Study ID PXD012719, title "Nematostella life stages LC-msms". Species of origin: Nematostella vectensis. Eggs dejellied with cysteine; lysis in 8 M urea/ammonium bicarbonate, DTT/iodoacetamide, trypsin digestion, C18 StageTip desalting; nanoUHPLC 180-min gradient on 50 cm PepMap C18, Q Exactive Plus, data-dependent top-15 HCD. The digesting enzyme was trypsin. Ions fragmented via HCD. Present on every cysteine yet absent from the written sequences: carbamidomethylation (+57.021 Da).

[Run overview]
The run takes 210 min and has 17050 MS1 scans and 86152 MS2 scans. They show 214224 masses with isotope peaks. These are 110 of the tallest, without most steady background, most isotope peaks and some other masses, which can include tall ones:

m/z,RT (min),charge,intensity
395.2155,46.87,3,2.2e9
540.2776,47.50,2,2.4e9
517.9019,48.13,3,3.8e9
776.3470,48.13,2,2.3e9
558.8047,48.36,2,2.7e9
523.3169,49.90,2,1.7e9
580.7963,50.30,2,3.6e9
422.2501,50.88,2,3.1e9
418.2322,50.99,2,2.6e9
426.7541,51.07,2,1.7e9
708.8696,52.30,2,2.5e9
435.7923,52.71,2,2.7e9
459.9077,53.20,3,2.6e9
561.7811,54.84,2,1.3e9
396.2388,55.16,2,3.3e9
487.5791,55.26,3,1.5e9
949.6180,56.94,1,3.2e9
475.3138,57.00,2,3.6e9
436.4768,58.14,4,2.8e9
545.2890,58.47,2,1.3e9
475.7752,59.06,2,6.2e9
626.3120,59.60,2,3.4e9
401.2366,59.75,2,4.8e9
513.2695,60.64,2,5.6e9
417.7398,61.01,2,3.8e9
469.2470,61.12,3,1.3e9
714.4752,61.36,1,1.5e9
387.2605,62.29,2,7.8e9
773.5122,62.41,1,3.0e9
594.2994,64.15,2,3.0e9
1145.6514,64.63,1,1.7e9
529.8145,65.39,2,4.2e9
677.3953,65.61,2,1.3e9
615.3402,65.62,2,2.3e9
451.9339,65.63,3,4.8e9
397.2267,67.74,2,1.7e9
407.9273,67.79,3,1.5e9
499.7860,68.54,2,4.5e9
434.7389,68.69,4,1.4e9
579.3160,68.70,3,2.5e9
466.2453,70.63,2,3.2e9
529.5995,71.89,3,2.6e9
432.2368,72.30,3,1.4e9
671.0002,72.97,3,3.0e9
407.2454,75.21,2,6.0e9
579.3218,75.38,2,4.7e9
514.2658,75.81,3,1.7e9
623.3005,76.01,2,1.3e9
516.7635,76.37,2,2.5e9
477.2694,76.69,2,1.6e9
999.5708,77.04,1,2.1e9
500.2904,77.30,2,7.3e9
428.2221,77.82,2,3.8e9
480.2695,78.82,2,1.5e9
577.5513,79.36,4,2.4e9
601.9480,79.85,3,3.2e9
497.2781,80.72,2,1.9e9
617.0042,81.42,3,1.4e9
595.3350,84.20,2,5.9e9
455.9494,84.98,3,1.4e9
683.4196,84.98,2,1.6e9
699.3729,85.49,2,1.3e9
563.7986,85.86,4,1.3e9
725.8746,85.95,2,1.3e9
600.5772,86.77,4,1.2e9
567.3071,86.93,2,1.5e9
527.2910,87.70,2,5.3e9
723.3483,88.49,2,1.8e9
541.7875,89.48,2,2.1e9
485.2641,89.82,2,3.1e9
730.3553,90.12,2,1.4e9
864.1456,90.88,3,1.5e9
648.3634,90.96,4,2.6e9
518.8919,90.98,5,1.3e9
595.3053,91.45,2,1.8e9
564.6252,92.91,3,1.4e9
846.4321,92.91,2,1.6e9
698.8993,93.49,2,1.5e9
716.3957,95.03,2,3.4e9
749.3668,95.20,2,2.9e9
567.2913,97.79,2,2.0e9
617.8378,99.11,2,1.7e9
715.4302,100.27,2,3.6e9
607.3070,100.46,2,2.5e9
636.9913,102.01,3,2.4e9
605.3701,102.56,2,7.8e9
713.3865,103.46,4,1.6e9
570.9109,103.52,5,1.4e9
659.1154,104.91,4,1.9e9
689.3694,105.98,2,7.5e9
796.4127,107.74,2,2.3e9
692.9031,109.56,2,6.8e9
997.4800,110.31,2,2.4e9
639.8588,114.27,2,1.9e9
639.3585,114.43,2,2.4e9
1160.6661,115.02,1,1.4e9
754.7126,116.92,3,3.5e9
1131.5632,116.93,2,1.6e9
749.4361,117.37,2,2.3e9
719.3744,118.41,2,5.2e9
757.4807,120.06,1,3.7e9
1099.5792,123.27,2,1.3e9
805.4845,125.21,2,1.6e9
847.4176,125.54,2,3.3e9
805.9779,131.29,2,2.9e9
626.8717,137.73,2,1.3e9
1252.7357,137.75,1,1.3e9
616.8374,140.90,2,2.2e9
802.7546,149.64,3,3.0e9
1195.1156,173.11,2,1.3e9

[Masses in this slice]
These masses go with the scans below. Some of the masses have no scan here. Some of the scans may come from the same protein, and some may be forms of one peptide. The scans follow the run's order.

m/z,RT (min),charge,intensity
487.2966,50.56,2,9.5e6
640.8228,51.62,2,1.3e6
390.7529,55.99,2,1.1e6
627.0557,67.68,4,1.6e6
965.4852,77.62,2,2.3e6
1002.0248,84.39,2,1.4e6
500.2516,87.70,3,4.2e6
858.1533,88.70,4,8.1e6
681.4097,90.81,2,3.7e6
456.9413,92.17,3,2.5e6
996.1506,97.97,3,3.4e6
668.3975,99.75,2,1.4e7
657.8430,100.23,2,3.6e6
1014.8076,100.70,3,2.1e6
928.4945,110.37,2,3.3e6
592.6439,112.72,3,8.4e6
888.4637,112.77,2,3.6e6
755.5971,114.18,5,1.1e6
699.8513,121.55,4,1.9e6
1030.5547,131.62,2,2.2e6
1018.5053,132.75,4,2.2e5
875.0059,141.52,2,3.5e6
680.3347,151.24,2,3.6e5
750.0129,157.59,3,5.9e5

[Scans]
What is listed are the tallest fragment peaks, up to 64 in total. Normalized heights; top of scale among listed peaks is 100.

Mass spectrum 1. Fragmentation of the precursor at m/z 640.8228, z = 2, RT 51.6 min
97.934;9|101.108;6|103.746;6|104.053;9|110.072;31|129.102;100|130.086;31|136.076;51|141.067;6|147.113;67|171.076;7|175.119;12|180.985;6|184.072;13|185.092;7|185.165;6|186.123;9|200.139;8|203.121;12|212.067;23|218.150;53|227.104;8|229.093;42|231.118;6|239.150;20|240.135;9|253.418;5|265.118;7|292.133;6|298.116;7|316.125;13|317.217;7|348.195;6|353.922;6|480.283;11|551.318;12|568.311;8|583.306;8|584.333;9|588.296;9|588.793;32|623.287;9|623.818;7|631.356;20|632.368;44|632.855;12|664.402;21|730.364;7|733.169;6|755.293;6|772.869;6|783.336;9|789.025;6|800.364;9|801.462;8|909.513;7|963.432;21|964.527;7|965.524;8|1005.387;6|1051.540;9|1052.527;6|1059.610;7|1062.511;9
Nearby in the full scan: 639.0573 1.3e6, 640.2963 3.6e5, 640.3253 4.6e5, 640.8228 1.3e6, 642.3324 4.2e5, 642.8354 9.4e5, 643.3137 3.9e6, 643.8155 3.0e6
Likeliest peptide: NNSYHLAYVAK as its M+1 isotope, 99%
Annotated peaks:
Imm-K	101.11
Imm-H	110.07
y1-H2O	129.10
y1-NH3	130.09
Imm-Y	136.08
y1	147.11
y2-H2O	200.14
b2-NH3	212.07
y2	218.15
b2	229.09
b3-H2O	298.12
b3	316.13
y3	317.22
int LAY	348.20
y4	480.28
y5	551.32
y10++	583.31
y6	664.40
b7-NH3	783.34
b7	800.36
y7	801.46
b8	963.43
y8	964.53
y8 M+1	965.52
b9	1062.51

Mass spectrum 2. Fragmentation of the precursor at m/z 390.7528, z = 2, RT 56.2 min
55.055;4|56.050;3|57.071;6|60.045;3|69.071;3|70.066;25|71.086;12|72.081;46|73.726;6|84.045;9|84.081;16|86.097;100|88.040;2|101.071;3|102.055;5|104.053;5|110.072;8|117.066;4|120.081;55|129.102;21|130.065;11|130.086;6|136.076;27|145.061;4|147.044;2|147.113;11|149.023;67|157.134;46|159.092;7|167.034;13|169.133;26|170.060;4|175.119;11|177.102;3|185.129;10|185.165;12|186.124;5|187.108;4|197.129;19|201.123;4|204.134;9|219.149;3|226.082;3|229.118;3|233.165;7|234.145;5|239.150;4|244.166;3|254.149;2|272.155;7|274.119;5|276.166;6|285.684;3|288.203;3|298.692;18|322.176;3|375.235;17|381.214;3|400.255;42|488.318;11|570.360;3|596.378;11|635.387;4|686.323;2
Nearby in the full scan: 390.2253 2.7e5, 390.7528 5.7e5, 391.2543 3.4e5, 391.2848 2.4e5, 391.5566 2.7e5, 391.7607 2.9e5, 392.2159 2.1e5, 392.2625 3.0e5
Likeliest peptide: ALPVPVGK, 95%
Annotated peaks:
Imm-P	70.07
Imm-V	72.08
Imm-K-NH3	84.08
Imm-L/I	86.10
y1-H2O	129.10
y1-NH3	130.09
y1	147.11
a2	157.13
int PV-CO	169.13
b2	185.13
y2-H2O	186.12
y2-NH3	187.11
int PV	197.13
y2	204.13
int PVG	254.15
y6++	298.69
y4	400.26
y6	596.38

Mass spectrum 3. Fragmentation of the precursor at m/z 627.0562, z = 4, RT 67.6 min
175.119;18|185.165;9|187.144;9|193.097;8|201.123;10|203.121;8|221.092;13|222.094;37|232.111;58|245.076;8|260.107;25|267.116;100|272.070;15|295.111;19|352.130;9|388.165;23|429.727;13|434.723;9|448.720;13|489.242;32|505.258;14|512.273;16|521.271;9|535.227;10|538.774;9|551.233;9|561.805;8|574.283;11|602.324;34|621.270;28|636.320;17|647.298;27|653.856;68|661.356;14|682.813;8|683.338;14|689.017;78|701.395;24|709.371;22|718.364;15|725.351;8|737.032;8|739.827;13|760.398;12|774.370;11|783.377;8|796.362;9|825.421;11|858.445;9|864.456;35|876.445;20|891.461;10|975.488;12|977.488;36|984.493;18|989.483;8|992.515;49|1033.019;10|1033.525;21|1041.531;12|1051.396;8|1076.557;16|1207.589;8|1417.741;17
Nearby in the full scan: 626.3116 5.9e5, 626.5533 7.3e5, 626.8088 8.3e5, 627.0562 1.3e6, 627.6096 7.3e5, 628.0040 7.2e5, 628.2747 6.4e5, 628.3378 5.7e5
Likeliest peptide: MYGSPGEGGHLPLMVTSQQEKEK as its M+2 isotope, 99%
Annotated peaks:
a2	267.12
b2	295.11
b3	352.13
y8++	489.24
int PGEGGH	535.23
y9++	538.77
y5	661.36
y19+++	689.02
y12++	709.37
y21+++	737.03
y7	876.45
y16++	891.46
y18-H2O++	975.49
y8	977.49
y18++	984.49
y19++	1033.02
y19++ M+1	1033.53
y9	1076.56
y10	1207.59
y12	1417.74

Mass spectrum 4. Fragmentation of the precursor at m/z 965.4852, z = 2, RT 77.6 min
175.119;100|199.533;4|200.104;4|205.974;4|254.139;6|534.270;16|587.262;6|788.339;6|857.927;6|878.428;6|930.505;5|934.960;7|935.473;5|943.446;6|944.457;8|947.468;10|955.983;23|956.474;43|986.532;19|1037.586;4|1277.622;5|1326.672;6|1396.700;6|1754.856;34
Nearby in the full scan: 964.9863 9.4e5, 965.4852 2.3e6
Likeliest peptide: GAAYSHAERPLLEMIDR as its M+1 isotope, 90%
Annotated peaks:
y1	175.12
b3	200.10
y4	534.27
b6	587.26
b9	943.45
b9 M+1	944.46
p-H2O++	955.98
p-NH3++	956.47
y8	986.53
b16	1754.86

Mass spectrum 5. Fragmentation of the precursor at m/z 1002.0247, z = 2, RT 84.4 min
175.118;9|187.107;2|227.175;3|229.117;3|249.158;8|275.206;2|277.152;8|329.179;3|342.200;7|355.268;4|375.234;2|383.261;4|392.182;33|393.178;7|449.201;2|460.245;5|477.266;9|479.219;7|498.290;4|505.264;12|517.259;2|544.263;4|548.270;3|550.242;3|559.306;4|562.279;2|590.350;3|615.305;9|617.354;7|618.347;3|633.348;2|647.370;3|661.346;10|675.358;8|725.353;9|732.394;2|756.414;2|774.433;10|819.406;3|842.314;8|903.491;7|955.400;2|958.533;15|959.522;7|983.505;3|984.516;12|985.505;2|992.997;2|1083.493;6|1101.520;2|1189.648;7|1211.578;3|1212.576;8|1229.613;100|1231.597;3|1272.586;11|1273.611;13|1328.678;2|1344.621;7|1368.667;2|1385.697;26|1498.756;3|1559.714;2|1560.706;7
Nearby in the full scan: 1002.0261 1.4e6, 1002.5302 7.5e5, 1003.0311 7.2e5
Likeliest peptide: LYDLLGVPQNASDNDIKK, 99%
Annotated peaks:
int LL	227.18
int DL	229.12
a2	249.16
y2	275.21
b2	277.15
int DLL	342.20
int LLGV	383.26
b3	392.18
a4	477.27
b4	505.26
a5	590.35
y11++	615.31
y5	617.35
b5	618.35
y6	732.39
b7-H2O	756.41
b7	774.43
y7	819.41
y11-H2O	1211.58
y11-NH3	1212.58
y11	1229.61
y12	1328.68
b13-H2O	1368.67
y13	1385.70

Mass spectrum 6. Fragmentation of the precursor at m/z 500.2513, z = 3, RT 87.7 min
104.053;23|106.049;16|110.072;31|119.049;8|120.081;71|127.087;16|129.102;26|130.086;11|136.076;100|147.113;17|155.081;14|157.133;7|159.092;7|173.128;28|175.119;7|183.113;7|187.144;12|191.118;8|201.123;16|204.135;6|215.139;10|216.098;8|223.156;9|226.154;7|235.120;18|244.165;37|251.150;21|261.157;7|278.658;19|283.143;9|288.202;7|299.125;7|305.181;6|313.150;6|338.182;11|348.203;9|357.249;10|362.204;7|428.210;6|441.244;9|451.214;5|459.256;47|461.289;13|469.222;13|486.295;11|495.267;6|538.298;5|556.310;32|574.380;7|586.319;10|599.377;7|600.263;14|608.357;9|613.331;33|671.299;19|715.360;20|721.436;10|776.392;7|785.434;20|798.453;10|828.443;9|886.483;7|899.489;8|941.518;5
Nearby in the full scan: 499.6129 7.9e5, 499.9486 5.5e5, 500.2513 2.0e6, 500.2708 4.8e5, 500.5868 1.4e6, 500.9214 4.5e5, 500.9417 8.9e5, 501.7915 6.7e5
Likeliest peptide: HLSMMALENDLPK, 99%
Annotated peaks:
Imm-M	104.05
Imm-H	110.07
y1-H2O	129.10
y1-NH3	130.09
y1	147.11
a2	223.16
y2-H2O	226.15
y2	244.17
b2	251.15
b3	338.18
y3	357.25
int ALEN	428.21
y8-H2O++	441.24
b4-H2O	451.21
b4	469.22
y5	586.32
b5	600.26
b6	671.30
y6	715.36
y7	828.44
y8	899.49

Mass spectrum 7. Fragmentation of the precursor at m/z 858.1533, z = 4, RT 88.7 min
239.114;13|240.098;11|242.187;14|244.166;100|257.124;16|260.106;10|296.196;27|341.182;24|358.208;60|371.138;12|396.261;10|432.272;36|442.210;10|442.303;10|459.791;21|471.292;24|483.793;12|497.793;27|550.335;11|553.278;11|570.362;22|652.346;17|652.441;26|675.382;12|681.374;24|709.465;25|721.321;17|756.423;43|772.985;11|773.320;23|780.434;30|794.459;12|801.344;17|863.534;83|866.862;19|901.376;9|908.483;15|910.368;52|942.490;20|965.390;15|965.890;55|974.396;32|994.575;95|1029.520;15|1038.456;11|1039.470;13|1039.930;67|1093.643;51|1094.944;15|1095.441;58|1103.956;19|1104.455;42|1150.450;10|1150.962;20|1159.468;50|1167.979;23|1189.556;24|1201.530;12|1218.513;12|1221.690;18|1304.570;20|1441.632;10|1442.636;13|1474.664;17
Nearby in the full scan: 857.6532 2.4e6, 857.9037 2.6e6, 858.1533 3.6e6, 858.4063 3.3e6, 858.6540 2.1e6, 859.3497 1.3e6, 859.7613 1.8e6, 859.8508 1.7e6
Likeliest peptide: VTIKPIGPGMVQQMQSMCHDCSGEGEVINPK as its M+2 isotope, 99%
Annotated peaks:
int IK	242.19
y2	244.17
int QQ	257.12
int QM	260.11
b3-H2O	296.20
y3-NH3	341.18
y3	358.21
int KPIG	396.26
b9++	432.27
b4	442.30
y4	471.29
b10++	497.79
int PIGPGM	553.28
y5	570.36
b6	652.44
b13++	675.38
b7	709.47
y13++	721.32
y7	756.42
y14++	801.34
b9	863.53
y15++	866.86
y16-H2O++	901.38
y16++	910.37
y9	942.49
y17-H2O++	965.39
y17-NH3++	965.89
y17++	974.40
b10	994.58
y10	1029.52
y18++	1039.93
b11	1093.64
y19-H2O++	1094.94
y19-NH3++	1095.44
y19++	1103.96
y19++ M+1	1104.46
y20-NH3++	1159.47
y20++	1167.98
y11	1189.56
b12	1221.69
y12	1304.57
y13	1441.63
y13 M+1	1442.64

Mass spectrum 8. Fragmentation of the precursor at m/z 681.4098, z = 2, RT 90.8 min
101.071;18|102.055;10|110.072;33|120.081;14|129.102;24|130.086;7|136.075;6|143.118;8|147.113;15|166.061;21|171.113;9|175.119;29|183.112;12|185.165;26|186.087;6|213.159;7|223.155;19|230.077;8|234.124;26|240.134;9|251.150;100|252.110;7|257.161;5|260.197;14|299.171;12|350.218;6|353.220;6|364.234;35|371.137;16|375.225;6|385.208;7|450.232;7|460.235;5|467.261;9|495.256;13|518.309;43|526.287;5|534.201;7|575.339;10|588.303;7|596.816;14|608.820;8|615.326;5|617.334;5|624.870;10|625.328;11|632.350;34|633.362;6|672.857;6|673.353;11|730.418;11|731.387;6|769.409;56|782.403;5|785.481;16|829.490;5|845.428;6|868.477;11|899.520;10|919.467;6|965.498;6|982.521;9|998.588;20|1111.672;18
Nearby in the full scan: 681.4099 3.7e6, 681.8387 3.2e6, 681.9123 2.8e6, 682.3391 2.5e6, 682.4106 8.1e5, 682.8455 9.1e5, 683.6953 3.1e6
Likeliest peptide: LHIVNPISIDLK, 99%
Annotated peaks:
Imm-H	110.07
y1-H2O	129.10
y1-NH3	130.09
y1	147.11
a2	223.16
b2	251.15
y2	260.20
int HIV	350.22
b3	364.23
y3	375.23
int PISID	526.29
y5	575.34
y11++	624.87
y7	785.48
y8	899.52
y9	998.59
y10	1111.67

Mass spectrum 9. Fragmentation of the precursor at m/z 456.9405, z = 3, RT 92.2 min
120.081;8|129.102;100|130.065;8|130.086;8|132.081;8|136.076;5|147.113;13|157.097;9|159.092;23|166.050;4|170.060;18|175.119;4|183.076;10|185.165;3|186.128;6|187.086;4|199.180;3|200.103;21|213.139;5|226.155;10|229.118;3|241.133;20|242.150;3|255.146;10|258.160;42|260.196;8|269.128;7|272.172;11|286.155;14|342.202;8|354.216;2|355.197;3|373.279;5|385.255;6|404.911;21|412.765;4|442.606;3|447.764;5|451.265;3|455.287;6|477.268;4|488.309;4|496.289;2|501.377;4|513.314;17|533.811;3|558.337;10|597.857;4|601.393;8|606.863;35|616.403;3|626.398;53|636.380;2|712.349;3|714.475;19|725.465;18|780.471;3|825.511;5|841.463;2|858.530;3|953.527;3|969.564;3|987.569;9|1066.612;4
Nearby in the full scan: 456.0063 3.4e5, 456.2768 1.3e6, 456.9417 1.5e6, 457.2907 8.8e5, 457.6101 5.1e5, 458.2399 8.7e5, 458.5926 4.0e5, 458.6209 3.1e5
Likeliest peptide: RGVLSIDIRSPR, 45%; or another sequence or form, 55%
Annotated peaks:
y1	175.12
y2-NH3	255.15
y4++	258.16
y2	272.17
int IDI	342.20
p-NH3+++	451.27
b5-NH3	496.29
b5	513.31
b11++	597.86
y11++	606.86
b6	626.40

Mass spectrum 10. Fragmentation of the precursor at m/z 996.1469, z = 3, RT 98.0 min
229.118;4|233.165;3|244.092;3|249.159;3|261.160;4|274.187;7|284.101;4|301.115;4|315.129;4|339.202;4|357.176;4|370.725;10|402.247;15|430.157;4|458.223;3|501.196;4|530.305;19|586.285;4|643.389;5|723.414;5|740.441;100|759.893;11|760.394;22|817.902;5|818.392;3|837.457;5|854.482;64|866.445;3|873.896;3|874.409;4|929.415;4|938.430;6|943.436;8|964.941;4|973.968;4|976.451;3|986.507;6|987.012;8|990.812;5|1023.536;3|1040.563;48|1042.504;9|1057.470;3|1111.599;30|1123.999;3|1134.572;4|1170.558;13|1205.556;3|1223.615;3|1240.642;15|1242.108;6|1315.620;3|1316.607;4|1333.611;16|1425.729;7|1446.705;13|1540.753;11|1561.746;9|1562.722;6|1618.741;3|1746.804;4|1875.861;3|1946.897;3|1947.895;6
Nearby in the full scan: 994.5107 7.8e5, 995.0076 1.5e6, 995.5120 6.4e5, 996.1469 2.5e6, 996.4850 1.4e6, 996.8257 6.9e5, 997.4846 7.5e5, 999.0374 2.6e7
Likeliest peptide: IDQTQGYHVQYIDGQEAWNPIQQVR, 90%
Annotated peaks:
b2	229.12
int DQ	244.09
y2	274.19
int DGQ	301.12
int GQE	315.13
int PIQ	339.20
b3	357.18
y6++	370.73
y3	402.25
int DGQE	430.16
b4	458.22
y4	530.31
b5	586.29
y5	643.39
y6-NH3	723.41
y6	740.44
y7-NH3	837.46
y7	854.48
b15++	873.90
b16-H2O++	929.42
b16++	938.43
b8	943.44
b17-H2O++	964.94
y8-NH3	1023.54
y8	1040.56
b9	1042.50
y9	1111.60
b19++	1124.00
b10	1170.56
y10-NH3	1223.62
y10	1240.64
y22++	1315.62
b11-NH3	1316.61
b11	1333.61
y12	1425.73
b12	1446.71
y13	1540.75
b13	1561.75
b14	1618.74
b15	1746.80
b16	1875.86
b17	1946.90
b17 M+1	1947.90

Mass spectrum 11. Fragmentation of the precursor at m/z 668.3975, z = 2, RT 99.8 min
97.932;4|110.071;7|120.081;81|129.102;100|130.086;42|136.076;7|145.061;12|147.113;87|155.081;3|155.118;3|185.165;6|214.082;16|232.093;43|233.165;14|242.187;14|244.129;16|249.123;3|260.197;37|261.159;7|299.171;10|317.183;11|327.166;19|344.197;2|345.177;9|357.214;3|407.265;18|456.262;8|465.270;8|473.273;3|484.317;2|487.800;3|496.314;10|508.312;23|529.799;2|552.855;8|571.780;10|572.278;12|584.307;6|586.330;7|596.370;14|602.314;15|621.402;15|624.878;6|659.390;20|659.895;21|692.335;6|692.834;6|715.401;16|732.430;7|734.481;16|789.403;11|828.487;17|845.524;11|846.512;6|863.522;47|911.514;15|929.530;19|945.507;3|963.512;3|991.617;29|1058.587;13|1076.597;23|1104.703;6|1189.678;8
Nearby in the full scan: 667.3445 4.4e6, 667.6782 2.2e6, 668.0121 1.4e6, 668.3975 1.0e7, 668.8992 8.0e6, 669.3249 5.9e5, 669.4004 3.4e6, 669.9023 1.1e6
Likeliest peptide: SGSLKEILTFIK, 75%; or another sequence or form, 25%
Annotated peaks:
Imm-F	120.08
y1-H2O	129.10
y1-NH3	130.09
b2	145.06
y1	147.11
b3-H2O	214.08
b3	232.09
int FI-CO	233.17
y2-H2O	242.19
int TF	249.12
y2	260.20
int FI	261.16
a4	317.18
b4-H2O	327.17
b4	345.18
y3	407.27
b9-H2O++	456.26
b9++	465.27
b5	473.27
y8-NH3++	487.80
y8++	496.31
y4	508.31
b10-H2O++	529.80
y9++	552.86
b6-H2O	584.31
y10++	596.37
b6	602.31
y5	621.40
y11++	624.88
p-H2O++	659.39
p-H2O++ M+1	659.90
b7	715.40
y6	734.48
b8	828.49
y7	863.52
b9-H2O	911.51
b9	929.53
y8	991.62
b10-H2O	1058.59
b10	1076.60
y9	1104.70
b11	1189.68

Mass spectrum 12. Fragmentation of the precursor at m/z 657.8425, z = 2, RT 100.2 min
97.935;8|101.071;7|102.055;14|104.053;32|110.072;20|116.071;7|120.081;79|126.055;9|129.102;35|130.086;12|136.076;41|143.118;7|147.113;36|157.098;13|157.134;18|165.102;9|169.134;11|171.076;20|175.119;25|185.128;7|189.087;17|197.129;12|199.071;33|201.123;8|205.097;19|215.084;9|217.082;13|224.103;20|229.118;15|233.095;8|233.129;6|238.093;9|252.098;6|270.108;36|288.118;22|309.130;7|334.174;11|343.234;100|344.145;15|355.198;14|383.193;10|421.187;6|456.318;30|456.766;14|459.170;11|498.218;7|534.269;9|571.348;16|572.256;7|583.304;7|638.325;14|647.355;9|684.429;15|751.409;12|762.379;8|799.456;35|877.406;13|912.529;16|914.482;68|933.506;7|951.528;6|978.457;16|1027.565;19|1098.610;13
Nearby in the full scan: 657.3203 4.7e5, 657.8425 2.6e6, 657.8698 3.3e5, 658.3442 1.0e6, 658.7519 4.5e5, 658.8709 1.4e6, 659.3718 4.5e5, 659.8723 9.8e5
Likeliest peptide: ESALDDLDLPVK, 99%
Annotated peaks:
a1	102.06
y1-H2O	129.10
y1-NH3	130.09
y1	147.11
int AL-CO	157.13
int PV-CO	169.13
int AL	185.13
a2	189.09
int PV	197.13
b2-H2O	199.07
int LD-CO	201.12
b2	217.08
int LD	229.12
b3-H2O	270.11
b3	288.12
y3	343.23
int LDD	344.15
b4-H2O	383.19
y4	456.32
int DDLD	459.17
b5-H2O	498.22
y5	571.35
y6	684.43
y7	799.46
y8	914.48
y9	1027.57
y10	1098.61

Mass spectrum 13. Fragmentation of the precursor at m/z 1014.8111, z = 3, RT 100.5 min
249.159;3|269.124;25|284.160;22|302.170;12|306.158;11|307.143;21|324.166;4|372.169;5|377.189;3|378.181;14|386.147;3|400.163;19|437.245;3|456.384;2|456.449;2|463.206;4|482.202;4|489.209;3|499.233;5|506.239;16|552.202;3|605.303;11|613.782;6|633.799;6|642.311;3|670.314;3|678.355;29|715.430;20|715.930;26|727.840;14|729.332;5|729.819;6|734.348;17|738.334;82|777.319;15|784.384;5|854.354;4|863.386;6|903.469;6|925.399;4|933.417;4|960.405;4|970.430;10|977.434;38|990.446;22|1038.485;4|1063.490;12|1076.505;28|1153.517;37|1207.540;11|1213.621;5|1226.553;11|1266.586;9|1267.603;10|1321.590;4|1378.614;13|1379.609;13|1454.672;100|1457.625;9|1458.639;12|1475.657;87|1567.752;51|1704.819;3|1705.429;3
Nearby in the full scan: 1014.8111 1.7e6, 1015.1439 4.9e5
Likeliest peptide: TSIYGRPGACYLDIPGNMVNEEVQACK, 99%
Annotated peaks:
int PGN	269.12
b3-H2O	284.16
b3	302.17
y2	307.14
int YGR	377.19
y3	378.18
int PGAC	386.15
int PGNM	400.16
y4-NH3	489.21
int PGNMV	499.23
y4	506.24
y5	605.30
b11++	613.78
b12++	670.31
b6	678.36
b13++	727.84
y13-H2O++	729.33
y13-NH3++	729.82
y6	734.35
y13++	738.33
b14++	784.38
y7	863.39
b9	903.47
y8-NH3	960.41
y8	977.43
y17++	990.45
b10	1063.49
y9	1076.51
y10	1207.54
b11	1226.55
y11	1321.59
y12	1378.61
y12 M+1	1379.61
b13	1454.67
y13-H2O	1457.63
y13-NH3	1458.64
y13	1475.66
b14	1567.75
b16-NH3	1704.82

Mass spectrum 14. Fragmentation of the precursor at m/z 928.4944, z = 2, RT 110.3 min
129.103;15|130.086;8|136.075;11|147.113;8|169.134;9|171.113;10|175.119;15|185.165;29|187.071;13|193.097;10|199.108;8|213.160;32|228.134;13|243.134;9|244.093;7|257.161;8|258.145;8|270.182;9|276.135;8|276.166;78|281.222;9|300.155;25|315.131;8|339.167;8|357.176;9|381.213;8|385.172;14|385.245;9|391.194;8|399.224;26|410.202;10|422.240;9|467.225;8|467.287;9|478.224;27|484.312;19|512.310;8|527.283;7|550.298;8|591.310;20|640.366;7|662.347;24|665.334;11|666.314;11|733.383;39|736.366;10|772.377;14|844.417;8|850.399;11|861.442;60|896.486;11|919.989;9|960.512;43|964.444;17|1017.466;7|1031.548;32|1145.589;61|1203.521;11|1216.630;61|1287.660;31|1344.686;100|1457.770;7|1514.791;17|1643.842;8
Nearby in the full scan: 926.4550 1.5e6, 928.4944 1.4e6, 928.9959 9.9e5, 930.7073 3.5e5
Likeliest peptide: VLEGLGAANAVQAALSDTR, 99%
Annotated peaks:
int GL	171.11
y1	175.12
a2	185.17
int EG	187.07
b2	213.16
int VQ	228.13
int LE	243.13
y2	276.17
int LEG	300.16
int EGLG	357.18
b4-H2O	381.21
y3	391.19
b4	399.22
y4	478.22
a5	484.31
b5	512.31
y5	591.31
b7	640.37
y6	662.35
y7	733.38
y8-NH3	844.42
y8	861.44
b10	896.49
p-NH3++	919.99
y9	960.51
y10	1031.55
y11	1145.59
y12	1216.63
y13	1287.66
y14	1344.69
y15	1457.77
y16	1514.79
y17	1643.84

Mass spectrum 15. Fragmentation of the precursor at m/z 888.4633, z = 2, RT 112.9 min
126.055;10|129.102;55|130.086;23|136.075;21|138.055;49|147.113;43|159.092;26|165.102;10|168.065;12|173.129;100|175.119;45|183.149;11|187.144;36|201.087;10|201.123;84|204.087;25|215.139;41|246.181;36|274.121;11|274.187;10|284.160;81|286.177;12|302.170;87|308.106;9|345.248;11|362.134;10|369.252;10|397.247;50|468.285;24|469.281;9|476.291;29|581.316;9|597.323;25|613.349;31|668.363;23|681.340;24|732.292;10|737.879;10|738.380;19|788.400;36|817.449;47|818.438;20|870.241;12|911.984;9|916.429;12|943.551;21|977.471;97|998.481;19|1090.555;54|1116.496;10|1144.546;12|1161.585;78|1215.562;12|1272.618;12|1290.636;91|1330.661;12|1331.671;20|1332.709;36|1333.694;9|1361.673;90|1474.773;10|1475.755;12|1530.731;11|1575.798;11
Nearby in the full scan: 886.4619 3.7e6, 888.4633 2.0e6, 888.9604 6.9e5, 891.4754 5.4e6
Likeliest peptide: TVTLAEALCGFHMVVK, 99%
Annotated peaks:
y1-H2O	129.10
y1-NH3	130.09
y1	147.11
a2	173.13
int TL-CO	187.14
int AE	201.09
b2	201.12
int TL	215.14
y2	246.18
int LC	274.12
b3-H2O	284.16
int TLA	286.18
b3	302.17
y3	345.25
b4-H2O	397.25
b5-H2O	468.29
y4	476.29
b6-H2O	597.32
y5	613.35
b7-H2O	668.36
y12++	681.34
y13++	737.88
y14++	788.40
y7	817.45
y8	977.47
y9	1090.56
y10	1161.59
y11-H2O	1272.62
y11	1290.64
y12	1361.67
y13	1474.77
b14	1530.73
y14	1575.80

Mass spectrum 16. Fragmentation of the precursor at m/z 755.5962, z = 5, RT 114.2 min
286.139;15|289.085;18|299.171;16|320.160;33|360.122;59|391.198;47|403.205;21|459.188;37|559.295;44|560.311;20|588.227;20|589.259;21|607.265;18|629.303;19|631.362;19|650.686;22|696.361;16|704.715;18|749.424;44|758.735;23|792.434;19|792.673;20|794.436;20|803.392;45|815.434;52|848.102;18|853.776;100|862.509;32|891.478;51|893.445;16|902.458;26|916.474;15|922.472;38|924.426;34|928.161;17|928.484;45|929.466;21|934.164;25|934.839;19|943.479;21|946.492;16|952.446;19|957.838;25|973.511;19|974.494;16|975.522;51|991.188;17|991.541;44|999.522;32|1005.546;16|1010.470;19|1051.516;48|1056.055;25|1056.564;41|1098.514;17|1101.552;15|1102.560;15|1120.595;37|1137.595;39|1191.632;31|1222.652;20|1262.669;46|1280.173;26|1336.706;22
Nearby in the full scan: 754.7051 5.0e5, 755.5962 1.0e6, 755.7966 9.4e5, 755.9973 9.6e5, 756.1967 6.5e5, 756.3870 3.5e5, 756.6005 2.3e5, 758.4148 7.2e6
Likeliest peptide: NLYSEPVVAQIDGLYLLVRPNTGIHYNAEKEEK as its M+1 isotope, 90%
Annotated peaks:
int IDG	286.14
int VAQ	299.17
b3	391.20
b5-H2O	589.26
b5	607.27
y19+++	758.74
b7	803.39
y21+++	815.43
y22+++	853.78
y23+++	891.48
y15++	893.45
b8	902.46
y24+++	934.16
y25+++	957.84
b9	973.51
y17++	999.52
y8	1010.47
y18++	1056.06
y18++ M+1	1056.56
b10	1101.55
b10 M+1	1102.56
y19++	1137.60
y21++	1222.65
y22++	1280.17
y23++	1336.71

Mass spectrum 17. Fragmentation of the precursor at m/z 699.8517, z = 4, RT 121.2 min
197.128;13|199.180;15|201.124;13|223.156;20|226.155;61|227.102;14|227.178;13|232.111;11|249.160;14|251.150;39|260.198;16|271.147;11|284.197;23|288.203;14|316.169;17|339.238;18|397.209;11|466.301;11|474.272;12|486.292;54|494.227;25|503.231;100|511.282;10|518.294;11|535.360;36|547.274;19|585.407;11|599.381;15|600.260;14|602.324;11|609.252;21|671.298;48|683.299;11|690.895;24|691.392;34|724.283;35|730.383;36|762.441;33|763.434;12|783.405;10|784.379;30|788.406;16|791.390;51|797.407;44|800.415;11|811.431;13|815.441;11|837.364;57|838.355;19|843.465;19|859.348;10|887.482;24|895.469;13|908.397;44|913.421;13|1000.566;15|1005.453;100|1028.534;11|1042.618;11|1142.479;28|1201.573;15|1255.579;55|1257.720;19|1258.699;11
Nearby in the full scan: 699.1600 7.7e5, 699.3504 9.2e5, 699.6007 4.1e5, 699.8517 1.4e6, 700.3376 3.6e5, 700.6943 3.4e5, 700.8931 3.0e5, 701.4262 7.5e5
Likeliest peptide: HLSMMALENDLPKLPVPALDDTMDK as its M+2 isotope, 99%
Annotated peaks:
int PV	197.13
int LS	201.12
a2	223.16
int PK	226.16
b2	251.15
int MAL	316.17
int LPK	339.24
int PALD	397.21
y4	494.23
y9++	503.23
int PKLPV	535.36
b5	600.26
y5	609.25
b6	671.30
y6	724.28
b7	784.38
b14-H2O++	788.41
b14++	797.41
y7	837.36
b16++	895.47
y8	908.40
b8	913.42
y9	1005.45
y11	1201.57
b11	1255.58

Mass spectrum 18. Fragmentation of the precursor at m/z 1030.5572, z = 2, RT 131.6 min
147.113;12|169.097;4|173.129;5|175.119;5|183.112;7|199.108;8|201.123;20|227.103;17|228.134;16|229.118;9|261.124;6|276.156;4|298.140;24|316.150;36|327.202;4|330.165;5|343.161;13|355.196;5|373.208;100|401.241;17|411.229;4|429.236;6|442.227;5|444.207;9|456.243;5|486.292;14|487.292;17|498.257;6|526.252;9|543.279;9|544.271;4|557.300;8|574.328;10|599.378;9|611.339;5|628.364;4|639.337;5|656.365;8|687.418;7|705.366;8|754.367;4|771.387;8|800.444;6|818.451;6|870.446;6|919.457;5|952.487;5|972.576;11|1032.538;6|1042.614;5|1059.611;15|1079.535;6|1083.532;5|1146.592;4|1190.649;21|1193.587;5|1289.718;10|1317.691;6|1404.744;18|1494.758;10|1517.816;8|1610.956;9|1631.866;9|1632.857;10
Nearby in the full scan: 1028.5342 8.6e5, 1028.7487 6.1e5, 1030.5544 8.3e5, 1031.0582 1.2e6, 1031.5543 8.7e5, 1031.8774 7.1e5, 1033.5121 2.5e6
Likeliest peptide: VTDINLDVMSPYILIPEK, 99%
Annotated peaks:
y1	147.11
a2	173.13
b2-H2O	183.11
int PE-CO	199.11
b2	201.12
int PE	227.10
int IN	228.13
int DI	229.12
int PY	261.12
y2	276.16
b3-H2O	298.14
b3	316.15
int TDI	330.17
int DIN	343.16
y3-H2O	355.20
y3	373.21
a4	401.24
b4	429.24
int NLDV	442.23
int TDIN	444.21
int DINL	456.24
y4	486.29
int PYIL	487.29
b5-NH3	526.25
b5	543.28
y5	599.38
a6	628.36
b6-NH3	639.34
b6	656.37
b7-NH3	754.37
b7	771.39
y8	972.58
y9	1059.61
y10	1190.65
y11	1289.72
y12	1404.74
y13	1517.82
y14	1631.87
y14 M+1	1632.86

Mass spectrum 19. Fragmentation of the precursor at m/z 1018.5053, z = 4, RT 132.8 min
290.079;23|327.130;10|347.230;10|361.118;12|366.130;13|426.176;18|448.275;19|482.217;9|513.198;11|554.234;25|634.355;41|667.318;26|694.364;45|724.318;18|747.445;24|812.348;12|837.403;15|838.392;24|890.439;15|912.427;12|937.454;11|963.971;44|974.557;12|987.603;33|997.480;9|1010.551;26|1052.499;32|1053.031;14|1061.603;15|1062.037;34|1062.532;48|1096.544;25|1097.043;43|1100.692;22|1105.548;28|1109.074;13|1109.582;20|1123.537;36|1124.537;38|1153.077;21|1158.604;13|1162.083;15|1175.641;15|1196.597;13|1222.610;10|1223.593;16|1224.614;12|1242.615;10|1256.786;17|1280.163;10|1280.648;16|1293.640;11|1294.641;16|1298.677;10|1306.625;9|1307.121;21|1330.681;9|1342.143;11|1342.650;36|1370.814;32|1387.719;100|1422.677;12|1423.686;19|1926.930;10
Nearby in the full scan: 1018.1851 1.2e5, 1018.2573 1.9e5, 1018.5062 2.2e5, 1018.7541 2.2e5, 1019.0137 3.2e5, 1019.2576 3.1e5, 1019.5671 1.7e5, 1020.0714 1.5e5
Likeliest peptide: VVEFTPFHLIDNHTEFPVSLCEAPDNSNLIWTTVK as its M+1 isotope, 90%
Annotated peaks:
int CE	290.08
int PDN	327.13
y3	347.23
int CEA	361.12
y4	448.28
y5	634.36
y12++	694.36
y6	747.45
b15++	890.44
b16++	963.97
y8	974.56
b18-H2O++	1053.03
y9	1061.60
b18++	1062.04
b18++ M+1	1062.53
b19-H2O++	1096.54
b19-NH3++	1097.04
b19++	1105.55
b20-H2O++	1153.08
y10-NH3	1158.60
b20++	1162.08
y10	1175.64
b11	1298.68
b22++	1306.63
b22++ M+1	1307.12
b23++	1342.14
b23++ M+1	1342.65
y12	1387.72
b16	1926.93

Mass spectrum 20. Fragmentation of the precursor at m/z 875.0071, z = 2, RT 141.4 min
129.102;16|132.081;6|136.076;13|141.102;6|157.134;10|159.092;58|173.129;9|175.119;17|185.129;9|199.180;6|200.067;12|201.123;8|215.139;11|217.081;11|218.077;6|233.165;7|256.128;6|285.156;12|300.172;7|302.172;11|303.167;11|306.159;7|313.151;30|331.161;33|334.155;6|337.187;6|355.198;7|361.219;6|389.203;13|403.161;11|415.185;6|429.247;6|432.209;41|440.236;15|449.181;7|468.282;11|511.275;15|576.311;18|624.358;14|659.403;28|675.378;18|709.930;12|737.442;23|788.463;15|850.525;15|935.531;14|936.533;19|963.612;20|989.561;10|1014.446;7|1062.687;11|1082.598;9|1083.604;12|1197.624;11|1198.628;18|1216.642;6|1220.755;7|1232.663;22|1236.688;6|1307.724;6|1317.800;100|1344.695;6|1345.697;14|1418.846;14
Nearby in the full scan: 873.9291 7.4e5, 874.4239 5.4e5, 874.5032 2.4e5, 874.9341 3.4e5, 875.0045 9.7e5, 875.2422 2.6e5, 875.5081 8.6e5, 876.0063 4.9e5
Likeliest peptide: none found

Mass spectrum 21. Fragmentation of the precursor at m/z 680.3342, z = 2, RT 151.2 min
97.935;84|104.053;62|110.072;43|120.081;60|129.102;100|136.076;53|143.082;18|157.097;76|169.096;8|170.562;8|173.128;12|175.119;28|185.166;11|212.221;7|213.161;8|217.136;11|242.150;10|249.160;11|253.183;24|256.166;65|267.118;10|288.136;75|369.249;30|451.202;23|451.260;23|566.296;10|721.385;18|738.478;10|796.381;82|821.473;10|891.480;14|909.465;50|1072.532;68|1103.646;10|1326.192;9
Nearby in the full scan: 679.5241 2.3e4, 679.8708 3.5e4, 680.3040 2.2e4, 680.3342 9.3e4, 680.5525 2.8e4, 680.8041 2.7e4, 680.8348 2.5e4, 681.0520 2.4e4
Likeliest peptide: no confident match

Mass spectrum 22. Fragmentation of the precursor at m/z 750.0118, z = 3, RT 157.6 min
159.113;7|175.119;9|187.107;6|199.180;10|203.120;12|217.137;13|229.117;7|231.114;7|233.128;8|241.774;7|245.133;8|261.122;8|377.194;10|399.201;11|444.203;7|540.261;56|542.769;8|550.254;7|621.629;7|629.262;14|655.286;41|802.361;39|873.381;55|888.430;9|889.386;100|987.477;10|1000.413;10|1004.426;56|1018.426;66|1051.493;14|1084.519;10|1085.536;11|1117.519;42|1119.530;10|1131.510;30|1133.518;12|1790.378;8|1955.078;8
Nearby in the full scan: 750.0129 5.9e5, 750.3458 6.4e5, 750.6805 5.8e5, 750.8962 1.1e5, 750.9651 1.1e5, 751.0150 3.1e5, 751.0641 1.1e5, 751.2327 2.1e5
Likeliest peptide: TQFHDLMMLLESFDYMAR, 99%
Annotated peaks:
y1	175.12
int LM-CO	217.14
int DL	229.12
int LM	245.13
y3	377.19
y4	540.26
b9-H2O++	550.25
b5	629.26
y5	655.29
y6	802.36
b7	873.38
y7	889.39
y8-H2O	1000.41
b8	1004.43
y8	1018.43
b9	1117.52
y9	1131.51

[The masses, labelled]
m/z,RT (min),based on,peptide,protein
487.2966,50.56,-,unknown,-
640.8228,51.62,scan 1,NNSYHLAYVAK as its M+1 isotope,Tudor domain-containing protein (A7SP53)
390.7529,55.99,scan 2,ALPVPVGK,Tudor domain-containing protein (A7SP53)
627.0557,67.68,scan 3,MYGSPGEGGHLPLMVTSQQEKEK as its M+2 isotope,Tudor domain-containing protein (A7SP53)
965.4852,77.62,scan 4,GAAYSHAERPLLEMIDR as its M+1 isotope,2-hydroxyacyl-CoA lyase 1 (A7SFE8)
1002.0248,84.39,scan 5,LYDLLGVPQNASDNDIKK,Uncharacterized protein (A7SHV1)
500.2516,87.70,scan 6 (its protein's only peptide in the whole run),HLSMMALENDLPK,Choline/carnitine acyltransferase domain-containing protein (A7RW64) (rests on one peptide)
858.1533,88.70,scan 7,VTIKPIGPGMVQQMQSMCHDCSGEGEVINPK as its M+2 isotope,Uncharacterized protein (A7SHV1)
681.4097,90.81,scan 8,LHIVNPISIDLK,Tudor domain-containing protein (A7SP53)
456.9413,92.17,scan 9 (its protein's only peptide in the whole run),RGVLSIDIRSPR (only a guess),"P/Homo B domain-containing protein (A7S624), if the peptide is right (rests on one peptide)"
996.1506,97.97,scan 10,IDQTQGYHVQYIDGQEAWNPIQQVR,Tudor domain-containing protein (A7SP53)
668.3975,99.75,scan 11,SGSLKEILTFIK (uncertain),-
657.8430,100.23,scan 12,ESALDDLDLPVK,Tudor domain-containing protein (A7SP53)
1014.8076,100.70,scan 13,TSIYGRPGACYLDIPGNMVNEEVQACK,2-hydroxyacyl-CoA lyase 1 (A7SFE8)
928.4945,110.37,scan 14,VLEGLGAANAVQAALSDTR,Tudor domain-containing protein (A7SP53)
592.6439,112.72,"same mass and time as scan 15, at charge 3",TVTLAEALCGFHMVVK,Uncharacterized protein (A7SHV1)
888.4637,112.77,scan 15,TVTLAEALCGFHMVVK,Uncharacterized protein (A7SHV1)
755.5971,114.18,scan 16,NLYSEPVVAQIDGLYLLVRPNTGIHYNAEKEEK as its M+1 isotope,Tudor domain-containing protein (A7SP53)
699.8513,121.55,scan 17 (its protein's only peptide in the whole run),HLSMMALENDLPKLPVPALDDTMDK as its M+2 isotope,Choline/carnitine acyltransferase domain-containing protein (A7RW64) (rests on one peptide)
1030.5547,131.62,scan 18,VTDINLDVMSPYILIPEK,Tudor domain-containing protein (A7SP53)
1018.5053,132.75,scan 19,VVEFTPFHLIDNHTEFPVSLCEAPDNSNLIWTTVK as its M+1 isotope,Tudor domain-containing protein (A7SP53)
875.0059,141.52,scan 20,unknown,-
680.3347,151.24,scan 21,unknown,-
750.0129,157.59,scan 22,TQFHDLMMLLESFDYMAR,Tudor domain-containing protein (A7SP53)

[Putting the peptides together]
- Scans 1, 2, 3, 8, 10, 12, 14, 16, 18, 19 and 22: 11 peptides of Tudor domain-containing protein (NEMVEDRAFT_v1g246510, A7SP53). These scans cover residues 45-56, 73-105, 301-318, 591-613, 698-715, 791-802, 1705-1715, 1776-1800, 2271-2278, 2694-2728 and 3164-3182 of its 3755 residues.
- Scans 4 and 13: 2 peptides of 2-hydroxyacyl-CoA lyase 1 (NEMVEDRAFT_v1g170004, A7SFE8). These scans cover residues 152-178 and 218-234 of its 580 residues.
- Scans 5, 7 and 15: 3 peptides of Uncharacterized protein (NEMVEDRAFT_v1g118966, A7SHV1). These scans cover residues 6-23, 165-195 and 268-283 of its 406 residues.
- Scans 6 and 17: 2 peptides of Choline/carnitine acyltransferase domain-containing protein (NEMVEDRAFT_v1g203043, A7RW64). These scans cover residues 19-43 of its 621 residues.